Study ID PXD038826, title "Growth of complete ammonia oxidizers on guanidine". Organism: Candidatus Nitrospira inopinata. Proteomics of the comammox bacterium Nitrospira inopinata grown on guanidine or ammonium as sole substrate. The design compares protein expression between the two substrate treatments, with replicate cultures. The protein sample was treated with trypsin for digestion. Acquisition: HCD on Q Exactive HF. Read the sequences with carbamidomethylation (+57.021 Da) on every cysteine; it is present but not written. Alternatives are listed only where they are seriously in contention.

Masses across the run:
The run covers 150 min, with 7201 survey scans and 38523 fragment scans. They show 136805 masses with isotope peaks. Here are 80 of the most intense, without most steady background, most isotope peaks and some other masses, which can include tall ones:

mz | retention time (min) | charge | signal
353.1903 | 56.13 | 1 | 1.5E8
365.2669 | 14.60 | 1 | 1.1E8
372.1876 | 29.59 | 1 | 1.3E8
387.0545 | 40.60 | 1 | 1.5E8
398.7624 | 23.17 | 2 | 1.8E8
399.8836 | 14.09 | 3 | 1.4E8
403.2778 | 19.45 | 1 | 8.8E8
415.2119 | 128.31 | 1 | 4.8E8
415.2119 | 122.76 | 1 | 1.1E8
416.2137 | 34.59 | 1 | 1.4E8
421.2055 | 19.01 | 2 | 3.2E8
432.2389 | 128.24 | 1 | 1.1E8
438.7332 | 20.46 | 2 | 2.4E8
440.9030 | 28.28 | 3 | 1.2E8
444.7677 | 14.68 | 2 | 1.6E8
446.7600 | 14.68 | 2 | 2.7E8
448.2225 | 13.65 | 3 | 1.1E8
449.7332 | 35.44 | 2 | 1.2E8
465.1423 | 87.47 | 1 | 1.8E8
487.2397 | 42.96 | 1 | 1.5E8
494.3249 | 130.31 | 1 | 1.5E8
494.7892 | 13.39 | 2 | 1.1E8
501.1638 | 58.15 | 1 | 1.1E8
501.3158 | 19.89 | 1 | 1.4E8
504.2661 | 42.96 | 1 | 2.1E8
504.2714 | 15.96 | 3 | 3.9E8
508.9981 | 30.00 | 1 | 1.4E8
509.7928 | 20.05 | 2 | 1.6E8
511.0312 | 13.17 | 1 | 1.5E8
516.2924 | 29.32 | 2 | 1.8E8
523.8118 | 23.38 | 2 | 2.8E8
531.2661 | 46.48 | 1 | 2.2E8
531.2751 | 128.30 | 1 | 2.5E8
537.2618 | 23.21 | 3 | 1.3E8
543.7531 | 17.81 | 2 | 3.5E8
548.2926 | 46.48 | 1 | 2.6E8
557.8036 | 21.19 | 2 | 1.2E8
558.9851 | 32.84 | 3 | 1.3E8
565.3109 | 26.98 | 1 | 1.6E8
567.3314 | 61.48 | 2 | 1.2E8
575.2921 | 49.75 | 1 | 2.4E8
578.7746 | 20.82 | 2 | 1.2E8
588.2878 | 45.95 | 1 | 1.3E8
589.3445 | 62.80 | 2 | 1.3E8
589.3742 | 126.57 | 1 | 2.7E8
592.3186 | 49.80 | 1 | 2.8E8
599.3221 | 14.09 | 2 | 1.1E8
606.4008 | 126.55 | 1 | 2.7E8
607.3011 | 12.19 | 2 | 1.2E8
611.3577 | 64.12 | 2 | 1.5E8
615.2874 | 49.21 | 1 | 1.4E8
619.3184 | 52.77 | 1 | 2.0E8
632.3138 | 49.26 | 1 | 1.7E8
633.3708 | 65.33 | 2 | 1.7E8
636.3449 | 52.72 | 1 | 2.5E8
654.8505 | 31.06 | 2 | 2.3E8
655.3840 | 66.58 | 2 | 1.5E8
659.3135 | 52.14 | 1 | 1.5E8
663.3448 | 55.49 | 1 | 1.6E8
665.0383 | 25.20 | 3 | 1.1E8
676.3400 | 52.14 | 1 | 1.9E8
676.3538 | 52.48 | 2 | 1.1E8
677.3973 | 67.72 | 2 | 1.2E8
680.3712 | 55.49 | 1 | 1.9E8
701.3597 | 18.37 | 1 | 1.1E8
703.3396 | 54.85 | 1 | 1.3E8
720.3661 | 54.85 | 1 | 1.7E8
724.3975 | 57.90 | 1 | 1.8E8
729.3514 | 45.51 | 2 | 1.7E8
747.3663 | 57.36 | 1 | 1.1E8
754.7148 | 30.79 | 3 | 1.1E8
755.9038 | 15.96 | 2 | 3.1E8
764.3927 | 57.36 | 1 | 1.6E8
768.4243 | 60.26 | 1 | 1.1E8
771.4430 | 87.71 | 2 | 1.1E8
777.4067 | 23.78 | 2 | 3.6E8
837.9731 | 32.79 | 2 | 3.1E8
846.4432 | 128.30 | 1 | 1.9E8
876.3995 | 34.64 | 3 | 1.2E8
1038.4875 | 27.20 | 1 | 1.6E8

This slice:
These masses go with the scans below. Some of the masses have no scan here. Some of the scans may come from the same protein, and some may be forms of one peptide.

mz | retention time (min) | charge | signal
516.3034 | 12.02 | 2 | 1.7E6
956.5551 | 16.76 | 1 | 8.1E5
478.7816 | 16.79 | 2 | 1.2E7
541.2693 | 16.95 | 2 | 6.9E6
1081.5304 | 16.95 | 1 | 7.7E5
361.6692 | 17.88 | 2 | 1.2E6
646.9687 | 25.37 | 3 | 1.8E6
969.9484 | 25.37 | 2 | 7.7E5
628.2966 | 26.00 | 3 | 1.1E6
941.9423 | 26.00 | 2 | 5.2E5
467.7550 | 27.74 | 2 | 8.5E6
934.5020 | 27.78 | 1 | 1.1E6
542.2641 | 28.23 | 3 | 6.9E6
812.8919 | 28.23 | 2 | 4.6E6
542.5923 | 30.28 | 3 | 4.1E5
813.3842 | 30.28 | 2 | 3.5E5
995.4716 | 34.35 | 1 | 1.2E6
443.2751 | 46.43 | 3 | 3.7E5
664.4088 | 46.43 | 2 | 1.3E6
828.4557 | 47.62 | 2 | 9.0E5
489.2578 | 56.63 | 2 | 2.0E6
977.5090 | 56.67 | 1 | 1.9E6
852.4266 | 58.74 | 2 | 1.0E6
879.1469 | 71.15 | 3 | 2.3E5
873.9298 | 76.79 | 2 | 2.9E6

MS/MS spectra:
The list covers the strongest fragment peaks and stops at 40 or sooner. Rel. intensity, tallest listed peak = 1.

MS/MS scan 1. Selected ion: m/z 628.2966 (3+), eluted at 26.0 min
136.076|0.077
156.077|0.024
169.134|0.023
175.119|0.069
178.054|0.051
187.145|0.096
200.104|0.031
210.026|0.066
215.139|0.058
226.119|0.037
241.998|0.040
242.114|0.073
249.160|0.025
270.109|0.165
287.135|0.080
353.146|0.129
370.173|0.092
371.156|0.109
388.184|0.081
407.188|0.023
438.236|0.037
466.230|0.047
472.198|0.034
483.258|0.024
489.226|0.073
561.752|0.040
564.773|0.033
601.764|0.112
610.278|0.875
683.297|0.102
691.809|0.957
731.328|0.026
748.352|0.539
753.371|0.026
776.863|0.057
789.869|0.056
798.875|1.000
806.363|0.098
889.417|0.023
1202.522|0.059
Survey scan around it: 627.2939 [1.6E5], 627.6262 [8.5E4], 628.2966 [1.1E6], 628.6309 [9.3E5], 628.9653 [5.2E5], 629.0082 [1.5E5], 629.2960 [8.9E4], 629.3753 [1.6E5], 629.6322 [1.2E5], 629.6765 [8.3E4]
Best match: DK[Carbamyl]TIYPCRGPYPCGR
Confidence in the match: 75%
Competing matches: [Carbamyl]-DKTIYPCRGPYPCGR (prob. 15%)
Protein: Uncharacterized protein (NITINOP_2434, A0A0S4KW47, Candidatus Nitrospira)
Peak labels for the first candidate:
| m/z | ion |
|---|---|
| 175.12 | y1 |
| 489.23 | y4 |
| 806.36 | y7 |
| 561.75 | y9 2+ |
| 610.28 | y10 2+ |
| 691.81 | y11 2+ |
| 748.35 | y12 2+ |
| 798.88 | y13 2+ |
| 287.14 | b2 |
| 388.18 | b3 |
| 472.20 | y4-NH3 |
| 1202.52 | y10-NH3 |
| 601.76 | y10-NH3 2+ |
| 683.30 | y11-NH3 2+ |
| 789.87 | y13-H2O 2+ |
| 270.11 | b2-NH3 |
| 370.17 | b3-H2O |
| 371.16 | b3-NH3 |
| 483.26 | b4-H2O |
| 187.15 | internal TI-CO |
| 215.14 | internal TI |
| 731.33 | internal PCRGPY |
| 136.08 | Y immonium |

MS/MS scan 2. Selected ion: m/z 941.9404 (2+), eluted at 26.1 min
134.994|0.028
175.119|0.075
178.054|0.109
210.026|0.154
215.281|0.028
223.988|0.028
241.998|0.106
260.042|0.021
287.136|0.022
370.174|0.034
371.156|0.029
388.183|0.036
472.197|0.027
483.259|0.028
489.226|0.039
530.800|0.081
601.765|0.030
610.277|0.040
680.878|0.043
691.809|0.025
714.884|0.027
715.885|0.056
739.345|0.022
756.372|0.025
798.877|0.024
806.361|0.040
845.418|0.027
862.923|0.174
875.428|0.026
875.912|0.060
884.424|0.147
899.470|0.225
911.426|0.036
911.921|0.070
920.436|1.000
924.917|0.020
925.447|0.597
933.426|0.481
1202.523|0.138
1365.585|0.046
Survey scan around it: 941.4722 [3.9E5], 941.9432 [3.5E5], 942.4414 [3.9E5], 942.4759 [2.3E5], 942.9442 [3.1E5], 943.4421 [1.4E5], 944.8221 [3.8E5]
Best match: [Carbamyl]-DKTIYPCRGPYPCGR
Confidence in the match: 65%
Competing matches: DK[Carbamyl]TIYPCRGPYPCGR (prob. 20%)
Protein: Uncharacterized protein (NITINOP_2434, A0A0S4KW47, Candidatus Nitrospira)
Peak labels for the first candidate:
| m/z | ion |
|---|---|
| 175.12 | y1 |
| 489.23 | y4 |
| 806.36 | y7 |
| 610.28 | y10 2+ |
| 691.81 | y11 2+ |
| 798.88 | y13 2+ |
| 862.92 | y14 2+ |
| 287.14 | b2 |
| 388.18 | b3 |
| 472.20 | y4-NH3 |
| 1202.52 | y10-NH3 |
| 601.77 | y10-NH3 2+ |
| 1365.59 | y11-NH3 |
| 370.17 | b3-H2O |
| 371.16 | b3-NH3 |
| 483.26 | b4-H2O |
| 933.43 | parent-NH3 2+ |

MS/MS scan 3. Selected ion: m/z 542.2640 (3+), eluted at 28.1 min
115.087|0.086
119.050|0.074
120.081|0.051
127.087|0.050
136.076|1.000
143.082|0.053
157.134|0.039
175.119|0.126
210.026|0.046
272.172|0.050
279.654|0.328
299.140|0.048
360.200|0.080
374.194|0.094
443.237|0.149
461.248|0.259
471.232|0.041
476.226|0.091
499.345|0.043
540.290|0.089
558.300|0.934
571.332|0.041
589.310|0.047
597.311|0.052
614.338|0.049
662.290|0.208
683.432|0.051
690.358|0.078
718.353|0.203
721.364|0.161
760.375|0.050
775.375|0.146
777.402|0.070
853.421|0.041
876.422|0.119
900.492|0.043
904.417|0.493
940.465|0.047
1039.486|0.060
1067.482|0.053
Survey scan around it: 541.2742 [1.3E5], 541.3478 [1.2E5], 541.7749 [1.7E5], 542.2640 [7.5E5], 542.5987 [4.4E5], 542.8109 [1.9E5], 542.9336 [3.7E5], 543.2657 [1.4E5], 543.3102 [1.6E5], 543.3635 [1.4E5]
Best match: ADFRGDLEYPTNAR
Confidence in the match: 99%
Protein: Uncharacterized protein (NITINOP_2434, A0A0S4KW47, Candidatus Nitrospira)
Peak labels:
| m/z | ion |
|---|---|
| 175.12 | y1 |
| 360.20 | y3 |
| 461.25 | y4 |
| 558.30 | y5 |
| 279.65 | y5 2+ |
| 721.36 | y6 |
| 662.29 | b6 |
| 775.38 | b7 |
| 904.42 | b8 |
| 1067.48 | b9 |
| 443.24 | y4-H2O |
| 540.29 | y5-H2O |
| 876.42 | a8 |
| 1039.49 | a9 |
| 476.23 | internal DFRG |
| 120.08 | F immonium |
| 136.08 | Y immonium |

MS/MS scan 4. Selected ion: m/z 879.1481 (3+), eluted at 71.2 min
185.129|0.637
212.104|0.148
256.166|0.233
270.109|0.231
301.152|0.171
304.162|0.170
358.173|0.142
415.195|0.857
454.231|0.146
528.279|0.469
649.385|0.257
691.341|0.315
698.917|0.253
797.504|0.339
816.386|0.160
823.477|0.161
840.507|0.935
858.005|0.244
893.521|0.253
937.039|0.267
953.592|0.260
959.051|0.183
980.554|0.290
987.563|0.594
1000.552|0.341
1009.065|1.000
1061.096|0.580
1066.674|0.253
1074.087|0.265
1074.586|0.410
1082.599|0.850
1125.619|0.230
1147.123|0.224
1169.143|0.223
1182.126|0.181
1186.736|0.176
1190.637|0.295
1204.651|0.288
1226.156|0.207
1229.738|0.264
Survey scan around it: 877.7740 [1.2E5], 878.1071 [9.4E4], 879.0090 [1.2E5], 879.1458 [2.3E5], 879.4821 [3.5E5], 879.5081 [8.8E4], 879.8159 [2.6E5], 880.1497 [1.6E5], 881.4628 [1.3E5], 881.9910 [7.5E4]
Best match: ALASEFGSSAFK[Carbamyl]VGIGAEAIRELLR
Confidence in the match: 40%
Protein: DNA-directed RNA polymerase subunit beta' (rpoC, A0A0S4KU45, Candidatus Nitrospira), if the peptide is right
Peak labels:
| m/z | ion |
|---|---|
| 649.39 | y12 2+ |
| 698.92 | y13 2+ |
| 858.01 | y15 2+ |
| 893.52 | y16 2+ |
| 937.04 | y17 2+ |
| 980.55 | y18 2+ |
| 1009.07 | y19 2+ |
| 1082.60 | y20 2+ |
| 1147.12 | y21 2+ |
| 1190.64 | y22 2+ |
| 1226.16 | y23 2+ |
| 185.13 | b2 |
| 256.17 | b3 |
| 1000.55 | y19-NH3 2+ |
| 1074.09 | y20-NH3 2+ |
| 1182.13 | y22-NH3 2+ |
| 454.23 | b5-H2O |
| 1074.59 | y20-NH3 2+ 13C |

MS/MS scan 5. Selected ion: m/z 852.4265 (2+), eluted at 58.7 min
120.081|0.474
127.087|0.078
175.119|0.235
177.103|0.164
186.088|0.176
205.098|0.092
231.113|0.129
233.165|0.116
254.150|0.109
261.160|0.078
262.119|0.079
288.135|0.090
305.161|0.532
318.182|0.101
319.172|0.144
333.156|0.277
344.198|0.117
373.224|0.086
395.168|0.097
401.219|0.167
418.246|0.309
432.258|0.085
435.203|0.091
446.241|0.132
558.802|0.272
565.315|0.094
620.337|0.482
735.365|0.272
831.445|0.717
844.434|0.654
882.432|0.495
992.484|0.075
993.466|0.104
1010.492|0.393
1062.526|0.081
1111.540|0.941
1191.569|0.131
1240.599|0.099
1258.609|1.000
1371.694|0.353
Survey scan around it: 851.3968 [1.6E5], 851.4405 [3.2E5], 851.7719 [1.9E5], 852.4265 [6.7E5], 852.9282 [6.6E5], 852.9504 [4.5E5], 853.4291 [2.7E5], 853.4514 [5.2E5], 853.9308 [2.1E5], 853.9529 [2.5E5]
Best match: GAGFLFTQFDSTLGSR
Confidence in the match: 99%
Protein: Uncharacterized protein (NITINOP_2434, A0A0S4KW47, Candidatus Nitrospira)
Peak labels:
| m/z | ion |
|---|---|
| 175.12 | y1 |
| 319.17 | y3 |
| 432.26 | y4 |
| 620.34 | y6 |
| 735.37 | y7 |
| 882.43 | y8 |
| 1010.49 | y9 |
| 1111.54 | y10 |
| 1258.61 | y11 |
| 1371.69 | y12 |
| 186.09 | b3 |
| 333.16 | b4 |
| 446.24 | b5 |
| 992.48 | y9-H2O |
| 993.47 | y9-NH3 |
| 1240.60 | y11-H2O |
| 305.16 | a4 |
| 418.25 | a5 |
| 177.10 | internal GF-CO |
| 205.10 | internal GF |
| 233.17 | internal FL-CO |
| 261.16 | internal FL |
| 318.18 | internal GFL |
| 120.08 | F immonium |

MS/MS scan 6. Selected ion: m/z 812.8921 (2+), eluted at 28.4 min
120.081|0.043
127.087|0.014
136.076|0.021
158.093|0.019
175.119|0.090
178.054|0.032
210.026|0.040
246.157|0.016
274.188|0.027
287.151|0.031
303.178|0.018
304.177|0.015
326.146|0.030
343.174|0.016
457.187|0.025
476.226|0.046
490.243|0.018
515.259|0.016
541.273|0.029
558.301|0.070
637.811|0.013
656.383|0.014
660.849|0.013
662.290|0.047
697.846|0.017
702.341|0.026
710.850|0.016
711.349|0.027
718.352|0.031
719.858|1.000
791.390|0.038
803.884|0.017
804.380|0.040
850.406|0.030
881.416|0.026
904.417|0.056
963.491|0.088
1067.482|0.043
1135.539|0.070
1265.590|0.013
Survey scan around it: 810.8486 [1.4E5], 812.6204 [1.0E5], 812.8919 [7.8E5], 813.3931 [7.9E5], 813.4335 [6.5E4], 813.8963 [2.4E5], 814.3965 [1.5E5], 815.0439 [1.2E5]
Same neutral mass as scan 3, in a different charge state and at about the same time. Shared peaks include that scan's b6, b8, b9, y1 and y5.
Best match: ADFRGDLEYPTNAR
Confidence in the match: 99%
Protein: Uncharacterized protein (NITINOP_2434, A0A0S4KW47, Candidatus Nitrospira)
Peak labels:
| m/z | ion |
|---|---|
| 175.12 | y1 |
| 246.16 | y2 |
| 558.30 | y5 |
| 850.41 | y7 |
| 963.49 | y8 |
| 1135.54 | y10 |
| 719.86 | y12 2+ |
| 490.24 | b4 |
| 662.29 | b6 |
| 904.42 | b8 |
| 1067.48 | b9 |
| 1265.59 | b11 |
| 158.09 | y1-NH3 |
| 343.17 | y3-NH3 |
| 541.27 | y5-NH3 |
| 637.81 | y11-NH3 2+ |
| 710.85 | y12-H2O 2+ |
| 711.35 | y12-NH3 2+ |
| 803.88 | parent-H2O 2+ |
| 804.38 | parent-NH3 2+ |
| 304.18 | internal FR |
| 476.23 | internal DFRG |
| 120.08 | F immonium |
| 136.08 | Y immonium |

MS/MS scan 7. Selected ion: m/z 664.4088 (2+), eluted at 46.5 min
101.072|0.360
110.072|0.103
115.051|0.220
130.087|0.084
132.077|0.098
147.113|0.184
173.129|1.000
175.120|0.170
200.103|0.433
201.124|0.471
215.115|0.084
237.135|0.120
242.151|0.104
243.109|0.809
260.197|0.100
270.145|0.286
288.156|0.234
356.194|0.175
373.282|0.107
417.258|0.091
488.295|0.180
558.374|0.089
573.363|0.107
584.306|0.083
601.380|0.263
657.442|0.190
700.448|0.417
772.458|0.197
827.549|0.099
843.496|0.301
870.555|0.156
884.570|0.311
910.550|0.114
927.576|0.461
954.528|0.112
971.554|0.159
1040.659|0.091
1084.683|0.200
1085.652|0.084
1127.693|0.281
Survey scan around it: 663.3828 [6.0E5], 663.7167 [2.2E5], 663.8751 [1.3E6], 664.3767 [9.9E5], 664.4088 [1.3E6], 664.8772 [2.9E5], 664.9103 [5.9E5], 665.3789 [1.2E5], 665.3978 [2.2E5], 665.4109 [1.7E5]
Best match: TVSLGGIVLAAK[Carbamyl]R
Confidence in the match: 90%
Protein: Putative Outer membrane lipoprotein Slp (Modular protein) (NITINOP_2632, A0A0S4KYZ2, Candidatus Nitrospira)
Peak labels:
| m/z | ion |
|---|---|
| 175.12 | y1 |
| 417.26 | y3 |
| 488.30 | y4 |
| 601.38 | y5 |
| 700.45 | y6 |
| 870.56 | y8 |
| 927.58 | y9 |
| 1040.66 | y10 |
| 1127.69 | y11 |
| 201.12 | b2 |
| 288.16 | b3 |
| 910.55 | y9-NH3 |
| 270.15 | b3-H2O |
| 173.13 | a2 |
| 115.05 | internal GG |

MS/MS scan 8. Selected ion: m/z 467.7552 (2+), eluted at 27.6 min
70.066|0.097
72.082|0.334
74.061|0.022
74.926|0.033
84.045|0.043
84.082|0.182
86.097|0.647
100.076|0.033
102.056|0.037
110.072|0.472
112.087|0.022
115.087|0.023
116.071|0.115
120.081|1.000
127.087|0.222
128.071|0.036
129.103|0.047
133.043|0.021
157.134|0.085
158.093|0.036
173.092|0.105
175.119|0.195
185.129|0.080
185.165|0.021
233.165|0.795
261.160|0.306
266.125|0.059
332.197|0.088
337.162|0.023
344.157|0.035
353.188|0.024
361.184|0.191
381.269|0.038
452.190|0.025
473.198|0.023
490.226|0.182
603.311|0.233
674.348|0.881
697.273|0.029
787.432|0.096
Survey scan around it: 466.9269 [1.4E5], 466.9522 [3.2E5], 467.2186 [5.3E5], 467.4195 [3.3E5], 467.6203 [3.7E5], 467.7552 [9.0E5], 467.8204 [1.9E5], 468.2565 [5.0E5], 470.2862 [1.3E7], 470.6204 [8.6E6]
Best match: FLALEGER
Confidence in the match: 99%
Protein: Uncharacterized protein (NITINOP_2434, A0A0S4KW47, Candidatus Nitrospira)
Peak labels:
| m/z | ion |
|---|---|
| 175.12 | y1 |
| 361.18 | y3 |
| 490.23 | y4 |
| 603.31 | y5 |
| 674.35 | y6 |
| 787.43 | y7 |
| 261.16 | b2 |
| 332.20 | b3 |
| 158.09 | y1-NH3 |
| 344.16 | y3-NH3 |
| 473.20 | y4-NH3 |
| 233.17 | a2 |
| 157.13 | internal LA-CO |
| 185.13 | internal LA |
| 84.05 | E-H2O immonium |
| 86.10 | L/I immonium |
| 102.06 | E immonium |
| 112.09 | R-NH3 immonium |
| 120.08 | F immonium |

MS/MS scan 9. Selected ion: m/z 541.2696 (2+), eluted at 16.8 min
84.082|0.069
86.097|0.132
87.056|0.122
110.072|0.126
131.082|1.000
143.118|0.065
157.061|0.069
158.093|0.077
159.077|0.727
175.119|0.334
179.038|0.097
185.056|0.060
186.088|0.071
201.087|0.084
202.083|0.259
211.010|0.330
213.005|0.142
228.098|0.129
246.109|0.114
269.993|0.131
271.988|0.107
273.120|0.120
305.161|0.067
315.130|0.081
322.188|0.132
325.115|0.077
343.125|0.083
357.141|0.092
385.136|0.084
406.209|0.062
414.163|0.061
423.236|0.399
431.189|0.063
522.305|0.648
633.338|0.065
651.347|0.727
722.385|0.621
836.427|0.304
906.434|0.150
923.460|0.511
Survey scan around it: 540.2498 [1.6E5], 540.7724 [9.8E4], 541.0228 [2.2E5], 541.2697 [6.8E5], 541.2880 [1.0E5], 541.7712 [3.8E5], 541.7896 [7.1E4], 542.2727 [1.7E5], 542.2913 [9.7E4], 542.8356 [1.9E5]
Best match: SASNAEVTFR
Confidence in the match: 99%
Protein: Uncharacterized protein (NITINOP_2434, A0A0S4KW47, Candidatus Nitrospira)
Peak labels:
| m/z | ion |
|---|---|
| 175.12 | y1 |
| 322.19 | y2 |
| 423.24 | y3 |
| 522.31 | y4 |
| 651.35 | y5 |
| 722.39 | y6 |
| 836.43 | y7 |
| 923.46 | y8 |
| 159.08 | b2 |
| 246.11 | b3 |
| 431.19 | b5 |
| 158.09 | y1-NH3 |
| 305.16 | y2-NH3 |
| 406.21 | y3-NH3 |
| 633.34 | y5-H2O |
| 906.43 | y8-NH3 |
| 228.10 | b3-H2O |
| 343.13 | b4-NH3 |
| 414.16 | b5-NH3 |
| 131.08 | a2 |
| 186.09 | internal NA |
| 201.09 | internal AE |
| 202.08 | internal SN |
| 273.12 | internal ASN |
| 315.13 | internal NAE |
| 87.06 | N immonium |

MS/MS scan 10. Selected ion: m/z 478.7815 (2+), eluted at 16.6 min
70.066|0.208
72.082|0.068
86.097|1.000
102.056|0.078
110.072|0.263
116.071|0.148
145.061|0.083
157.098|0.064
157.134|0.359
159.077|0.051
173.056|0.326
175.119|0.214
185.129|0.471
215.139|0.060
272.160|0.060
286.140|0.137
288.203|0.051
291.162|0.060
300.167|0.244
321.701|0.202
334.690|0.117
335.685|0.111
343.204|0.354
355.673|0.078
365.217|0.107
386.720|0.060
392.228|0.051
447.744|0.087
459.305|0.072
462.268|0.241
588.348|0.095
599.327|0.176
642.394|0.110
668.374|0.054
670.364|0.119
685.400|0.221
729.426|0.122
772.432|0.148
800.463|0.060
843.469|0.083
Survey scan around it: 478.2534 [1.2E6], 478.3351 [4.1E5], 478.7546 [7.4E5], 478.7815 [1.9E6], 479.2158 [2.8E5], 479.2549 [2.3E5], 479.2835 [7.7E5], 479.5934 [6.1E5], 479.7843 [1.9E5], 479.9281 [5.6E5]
Best match: IASPEK[Carbamyl]IR
Confidence in the match: 90%
Protein: DNA-directed RNA polymerase subunit beta' (rpoC, A0A0S4KU45, Candidatus Nitrospira)
Peak labels:
| m/z | ion |
|---|---|
| 175.12 | y1 |
| 288.20 | y2 |
| 459.31 | y3 |
| 588.35 | y4 |
| 685.40 | y5 |
| 343.20 | y5 2+ |
| 772.43 | y6 |
| 386.72 | y6 2+ |
| 843.47 | y7 |
| 185.13 | b2 |
| 272.16 | b3 |
| 668.37 | y5-NH3 |
| 334.69 | y5-NH3 2+ |
| 157.13 | a2 |
| 159.08 | internal AS |
| 70.07 | P immonium |
| 86.10 | L/I immonium |
| 102.06 | E immonium |

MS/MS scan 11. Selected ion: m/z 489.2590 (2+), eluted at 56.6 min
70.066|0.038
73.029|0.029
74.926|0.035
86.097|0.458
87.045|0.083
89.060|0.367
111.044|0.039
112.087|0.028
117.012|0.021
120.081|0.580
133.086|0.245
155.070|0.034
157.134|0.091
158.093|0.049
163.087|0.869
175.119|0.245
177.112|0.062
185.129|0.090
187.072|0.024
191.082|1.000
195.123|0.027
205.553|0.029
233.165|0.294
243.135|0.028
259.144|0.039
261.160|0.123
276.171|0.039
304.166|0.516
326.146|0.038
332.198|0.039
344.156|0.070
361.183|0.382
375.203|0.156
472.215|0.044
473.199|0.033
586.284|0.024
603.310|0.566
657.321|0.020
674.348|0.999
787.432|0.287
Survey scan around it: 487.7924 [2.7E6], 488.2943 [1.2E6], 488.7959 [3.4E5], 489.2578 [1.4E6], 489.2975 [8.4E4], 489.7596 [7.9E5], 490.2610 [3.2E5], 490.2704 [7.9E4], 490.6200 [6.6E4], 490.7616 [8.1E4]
Relative to scan 8, the neutral mass is about 43.01 Da heavier. The peaks in common include scan 8's y1, y3, y5 and y7. Moved by the same mass: scan 8's b2 to 304.17, b3 to 375.20.
Best match: [Carbamyl]-FLALEGER
Confidence in the match: 90%
Protein: Uncharacterized protein (NITINOP_2434, A0A0S4KW47, Candidatus Nitrospira)
Peak labels:
| m/z | ion |
|---|---|
| 175.12 | y1 |
| 361.18 | y3 |
| 603.31 | y5 |
| 787.43 | y7 |
| 191.08 | b1 |
| 304.17 | b2 |
| 375.20 | b3 |
| 674.35 | b6 |
| 158.09 | y1-NH3 |
| 344.16 | y3-NH3 |
| 472.22 | y4-H2O |
| 473.20 | y4-NH3 |
| 586.28 | y5-NH3 |
| 657.32 | y6-NH3 |
| 163.09 | a1 |
| 276.17 | a2 |
| 157.13 | internal LA-CO |
| 185.13 | internal LA |
| 187.07 | internal EG |
| 243.14 | internal LE |
| 86.10 | L/I immonium |
| 112.09 | R-NH3 immonium |
| 120.08 | F immonium |

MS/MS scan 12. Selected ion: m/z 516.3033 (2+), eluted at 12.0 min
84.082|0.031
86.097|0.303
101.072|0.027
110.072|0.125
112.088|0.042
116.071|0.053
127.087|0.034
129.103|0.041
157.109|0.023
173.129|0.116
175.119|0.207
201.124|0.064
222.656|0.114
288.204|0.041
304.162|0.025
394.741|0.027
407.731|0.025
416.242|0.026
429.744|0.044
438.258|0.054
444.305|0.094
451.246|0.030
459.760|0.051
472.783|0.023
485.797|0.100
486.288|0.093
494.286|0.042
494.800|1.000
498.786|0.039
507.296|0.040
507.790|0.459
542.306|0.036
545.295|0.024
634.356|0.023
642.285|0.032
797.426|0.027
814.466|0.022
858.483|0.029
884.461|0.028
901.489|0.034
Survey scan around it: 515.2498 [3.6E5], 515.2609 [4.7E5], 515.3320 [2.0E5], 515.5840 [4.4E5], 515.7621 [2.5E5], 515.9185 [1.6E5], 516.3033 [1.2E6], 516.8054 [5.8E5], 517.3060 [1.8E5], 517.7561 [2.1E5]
Best match: ISTK[Carbamyl]DRLR
Confidence in the match: 80%
Protein: Putative Outer membrane lipoprotein Slp (Modular protein) (NITINOP_2632, A0A0S4KYZ2, Candidatus Nitrospira), if the peptide is right
Peak labels:
| m/z | ion |
|---|---|
| 175.12 | y1 |
| 288.20 | y2 |
| 444.31 | y3 |
| 416.24 | y6 2+ |
| 459.76 | y7 2+ |
| 201.12 | b2 |
| 157.11 | y1-H2O |
| 542.31 | y4-NH3 |
| 407.73 | y6-NH3 2+ |
| 901.49 | y7-NH3 |
| 451.25 | y7-NH3 2+ |
| 173.13 | a2 |
| 507.30 | parent-H2O 2+ |
| 507.79 | parent-NH3 2+ |
| 86.10 | L/I immonium |
| 112.09 | R-NH3 immonium |

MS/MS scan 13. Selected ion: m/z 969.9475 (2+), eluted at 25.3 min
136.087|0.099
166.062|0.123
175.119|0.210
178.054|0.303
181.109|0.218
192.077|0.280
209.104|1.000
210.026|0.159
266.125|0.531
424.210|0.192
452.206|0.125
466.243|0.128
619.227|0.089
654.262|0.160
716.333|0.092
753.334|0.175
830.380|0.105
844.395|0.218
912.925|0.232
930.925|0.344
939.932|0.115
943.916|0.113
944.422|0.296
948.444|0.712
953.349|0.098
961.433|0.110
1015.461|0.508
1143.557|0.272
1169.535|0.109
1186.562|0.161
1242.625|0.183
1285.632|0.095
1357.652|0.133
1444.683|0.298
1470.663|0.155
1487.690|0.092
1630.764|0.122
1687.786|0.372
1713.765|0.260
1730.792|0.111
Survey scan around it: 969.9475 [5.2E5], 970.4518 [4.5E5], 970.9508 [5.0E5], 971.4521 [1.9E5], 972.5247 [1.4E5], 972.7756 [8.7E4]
Best match: AHGWSDVK[Carbamyl]ANNSYYQR
Confidence in the match: 90%
Protein: Uncharacterized protein (NITINOP_2434, A0A0S4KW47, Candidatus Nitrospira)
Peak labels:
| m/z | ion |
|---|---|
| 175.12 | y1 |
| 466.24 | y3 |
| 716.33 | y5 |
| 830.38 | y6 |
| 944.42 | y7 |
| 1015.46 | y8 |
| 1186.56 | y9 |
| 1285.63 | y10 |
| 1487.69 | y12 |
| 1730.79 | y14 |
| 209.10 | b2 |
| 266.13 | b3 |
| 452.21 | b4 |
| 654.26 | b6 |
| 753.33 | b7 |
| 1169.54 | y9-NH3 |
| 1470.66 | y12-NH3 |
| 1713.77 | y14-NH3 |
| 181.11 | a2 |
| 424.21 | a4 |
| 961.43 | parent-NH3 2+ |

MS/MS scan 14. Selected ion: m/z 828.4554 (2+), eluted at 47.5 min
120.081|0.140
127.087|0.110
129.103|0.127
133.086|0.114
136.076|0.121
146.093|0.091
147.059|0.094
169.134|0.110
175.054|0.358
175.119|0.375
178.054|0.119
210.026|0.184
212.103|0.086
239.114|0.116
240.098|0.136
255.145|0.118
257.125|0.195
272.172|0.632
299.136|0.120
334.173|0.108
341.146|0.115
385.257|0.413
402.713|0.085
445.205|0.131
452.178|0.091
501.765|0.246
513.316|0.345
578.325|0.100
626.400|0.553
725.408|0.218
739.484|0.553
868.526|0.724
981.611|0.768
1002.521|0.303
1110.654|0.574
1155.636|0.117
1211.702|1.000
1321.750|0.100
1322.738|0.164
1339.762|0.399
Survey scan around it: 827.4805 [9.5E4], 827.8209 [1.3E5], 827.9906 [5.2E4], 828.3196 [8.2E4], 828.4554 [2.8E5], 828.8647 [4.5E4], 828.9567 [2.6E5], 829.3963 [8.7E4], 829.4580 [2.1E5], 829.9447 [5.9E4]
Best match: TSQQTELEILQLPR
Confidence in the match: 99%
Protein: Putative Outer membrane lipoprotein Slp (Modular protein) (NITINOP_2632, A0A0S4KYZ2, Candidatus Nitrospira)
Peak labels:
| m/z | ion |
|---|---|
| 175.12 | y1 |
| 272.17 | y2 |
| 385.26 | y3 |
| 513.32 | y4 |
| 626.40 | y5 |
| 739.48 | y6 |
| 868.53 | y7 |
| 981.61 | y8 |
| 1110.65 | y9 |
| 1211.70 | y10 |
| 1339.76 | y11 |
| 445.21 | b4 |
| 255.15 | y2-NH3 |
| 1321.75 | y11-H2O |
| 1322.74 | y11-NH3 |
| 725.41 | y12-H2O 2+ |
| 299.14 | b3-H2O |
| 257.13 | internal QQ |

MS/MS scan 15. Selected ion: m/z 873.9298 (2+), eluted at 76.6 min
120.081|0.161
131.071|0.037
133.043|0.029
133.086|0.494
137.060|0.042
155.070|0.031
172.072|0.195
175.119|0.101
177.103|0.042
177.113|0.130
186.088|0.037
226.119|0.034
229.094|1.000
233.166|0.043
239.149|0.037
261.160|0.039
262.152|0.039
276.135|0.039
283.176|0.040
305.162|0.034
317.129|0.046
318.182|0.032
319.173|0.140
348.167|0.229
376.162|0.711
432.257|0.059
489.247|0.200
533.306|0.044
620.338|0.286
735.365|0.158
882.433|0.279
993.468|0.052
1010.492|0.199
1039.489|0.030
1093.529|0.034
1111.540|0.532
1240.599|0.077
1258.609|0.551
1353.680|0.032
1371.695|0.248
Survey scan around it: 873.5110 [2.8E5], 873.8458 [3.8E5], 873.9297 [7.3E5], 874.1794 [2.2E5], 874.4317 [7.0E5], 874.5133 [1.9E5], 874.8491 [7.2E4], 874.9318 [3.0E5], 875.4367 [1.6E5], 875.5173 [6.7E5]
Relative to scan 5, this peptide measures about 43.01 Da heavier. The peaks in common include scan 5's y4, y6, y7, y8, y9, y10, y11 and y12. Moved by the same mass: that scan's b3 to 229.09, b4 to 376.16, b5 to 489.25.
Best match: [Carbamyl]-GAGFLFTQFDSTLGSR
Confidence in the match: 90%
Protein: Uncharacterized protein (NITINOP_2434, A0A0S4KW47, Candidatus Nitrospira)
Peak labels:
| m/z | ion |
|---|---|
| 175.12 | y1 |
| 262.15 | y2 |
| 319.17 | y3 |
| 432.26 | y4 |
| 533.31 | y5 |
| 620.34 | y6 |
| 735.37 | y7 |
| 882.43 | y8 |
| 1010.49 | y9 |
| 1111.54 | y10 |
| 1258.61 | y11 |
| 1371.70 | y12 |
| 172.07 | b2 |
| 229.09 | b3 |
| 376.16 | b4 |
| 489.25 | b5 |
| 993.47 | y9-NH3 |
| 1093.53 | y10-H2O |
| 1240.60 | y11-H2O |
| 1353.68 | y12-H2O |
| 348.17 | a4 |
| 233.17 | internal FL-CO |
| 261.16 | internal FL |
| 276.14 | internal QF |
| 318.18 | internal GFL |
| 120.08 | F immonium |

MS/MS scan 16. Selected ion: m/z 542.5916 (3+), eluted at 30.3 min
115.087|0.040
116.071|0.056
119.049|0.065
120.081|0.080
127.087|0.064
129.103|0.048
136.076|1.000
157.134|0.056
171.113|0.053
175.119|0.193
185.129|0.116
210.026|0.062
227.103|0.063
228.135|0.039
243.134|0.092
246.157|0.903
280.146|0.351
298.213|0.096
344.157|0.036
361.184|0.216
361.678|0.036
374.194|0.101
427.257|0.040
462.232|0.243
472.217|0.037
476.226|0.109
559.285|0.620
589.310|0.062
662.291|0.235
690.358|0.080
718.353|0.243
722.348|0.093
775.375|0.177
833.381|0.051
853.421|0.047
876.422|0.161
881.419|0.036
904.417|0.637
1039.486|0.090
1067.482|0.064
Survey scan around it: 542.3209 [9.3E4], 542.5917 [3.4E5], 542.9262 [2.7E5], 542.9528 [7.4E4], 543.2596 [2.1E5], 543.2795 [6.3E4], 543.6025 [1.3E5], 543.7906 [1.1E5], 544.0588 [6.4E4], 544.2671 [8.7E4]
Against scan 3, this peptide measures about 0.98 Da heavier. The peaks in common include scan 3's b6, b7, b8, b9 and y1. Shifted by that mass, divided by the ion's charge: that scan's y3 to 361.18, y4 to 462.23, y5 to 559.29, y5 2+ to 280.15, y6 to 722.35.
Best match: ADFRGDLEYPTN[Deamidated]AR
Confidence in the match: 99%
Protein: Uncharacterized protein (NITINOP_2434, A0A0S4KW47, Candidatus Nitrospira)
Peak labels:
| m/z | ion |
|---|---|
| 175.12 | y1 |
| 246.16 | y2 |
| 361.18 | y3 |
| 462.23 | y4 |
| 559.29 | y5 |
| 280.15 | y5 2+ |
| 722.35 | y6 |
| 361.68 | y6 2+ |
| 662.29 | b6 |
| 775.38 | b7 |
| 904.42 | b8 |
| 1067.48 | b9 |
| 344.16 | y3-NH3 |
| 833.38 | y7-H2O |
| 876.42 | a8 |
| 1039.49 | a9 |
| 243.13 | internal LE |
| 476.23 | internal DFRG |
| 120.08 | F immonium |
| 136.08 | Y immonium |

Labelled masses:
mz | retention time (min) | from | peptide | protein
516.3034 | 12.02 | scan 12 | ISTK[Carbamyl]DRLR (uncertain) | Putative Outer membrane lipoprotein Slp (Modular protein) (A0A0S4KYZ2), if the peptide is right
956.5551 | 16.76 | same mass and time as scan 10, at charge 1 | IASPEK[Carbamyl]IR | rpoC
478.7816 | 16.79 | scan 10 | IASPEK[Carbamyl]IR | rpoC
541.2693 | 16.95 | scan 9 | SASNAEVTFR | Uncharacterized protein (A0A0S4KW47)
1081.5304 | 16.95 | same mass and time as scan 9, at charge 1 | SASNAEVTFR | Uncharacterized protein (A0A0S4KW47)
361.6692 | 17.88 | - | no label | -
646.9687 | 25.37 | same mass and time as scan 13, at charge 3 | AHGWSDVK[Carbamyl]ANNSYYQR | Uncharacterized protein (A0A0S4KW47)
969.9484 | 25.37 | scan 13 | AHGWSDVK[Carbamyl]ANNSYYQR | Uncharacterized protein (A0A0S4KW47)
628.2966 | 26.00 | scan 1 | DK[Carbamyl]TIYPCRGPYPCGR (site uncertain) | Uncharacterized protein (A0A0S4KW47)
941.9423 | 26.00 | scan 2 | [Carbamyl]-DKTIYPCRGPYPCGR (site uncertain) | Uncharacterized protein (A0A0S4KW47)
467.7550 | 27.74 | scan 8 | FLALEGER | Uncharacterized protein (A0A0S4KW47)
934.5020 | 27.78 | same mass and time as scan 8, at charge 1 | FLALEGER | Uncharacterized protein (A0A0S4KW47)
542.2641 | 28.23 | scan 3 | ADFRGDLEYPTNAR | Uncharacterized protein (A0A0S4KW47)
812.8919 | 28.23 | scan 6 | ADFRGDLEYPTNAR | Uncharacterized protein (A0A0S4KW47)
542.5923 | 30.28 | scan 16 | ADFRGDLEYPTN[Deamidated]AR | Uncharacterized protein (A0A0S4KW47)
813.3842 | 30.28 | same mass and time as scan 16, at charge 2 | ADFRGDLEYPTN[Deamidated]AR | Uncharacterized protein (A0A0S4KW47)
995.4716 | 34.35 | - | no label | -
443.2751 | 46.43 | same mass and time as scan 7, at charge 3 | TVSLGGIVLAAK[Carbamyl]R | Putative Outer membrane lipoprotein Slp (Modular protein) (A0A0S4KYZ2)
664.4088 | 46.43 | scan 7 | TVSLGGIVLAAK[Carbamyl]R | Putative Outer membrane lipoprotein Slp (Modular protein) (A0A0S4KYZ2)
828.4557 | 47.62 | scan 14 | TSQQTELEILQLPR | Putative Outer membrane lipoprotein Slp (Modular protein) (A0A0S4KYZ2)
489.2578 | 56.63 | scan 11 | [Carbamyl]-FLALEGER | Uncharacterized protein (A0A0S4KW47)
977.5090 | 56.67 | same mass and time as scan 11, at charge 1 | [Carbamyl]-FLALEGER | Uncharacterized protein (A0A0S4KW47)
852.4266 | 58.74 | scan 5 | GAGFLFTQFDSTLGSR | Uncharacterized protein (A0A0S4KW47)
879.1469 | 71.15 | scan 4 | ALASEFGSSAFK[Carbamyl]VGIGAEAIRELLR (only a guess) | rpoC, if the peptide is right
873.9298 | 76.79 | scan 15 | [Carbamyl]-GAGFLFTQFDSTLGSR | Uncharacterized protein (A0A0S4KW47)

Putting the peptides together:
- Scans 1, 2, 3, 5, 6, 8, 9, 11, 13, 15 and 16: 6 peptides of Uncharacterized protein (NITINOP_2434, A0A0S4KW47, Candidatus Nitrospira). These scans cover residues 17-58, 118-132 and 157-178 of its 279 residues.
- Scans 7 and 14: 2 peptides of Putative Outer membrane lipoprotein Slp (Modular protein) (NITINOP_2632, A0A0S4KYZ2, Candidatus Nitrospira). These scans cover residues 64-90 of its 227 residues. Scan 12 may belong here too.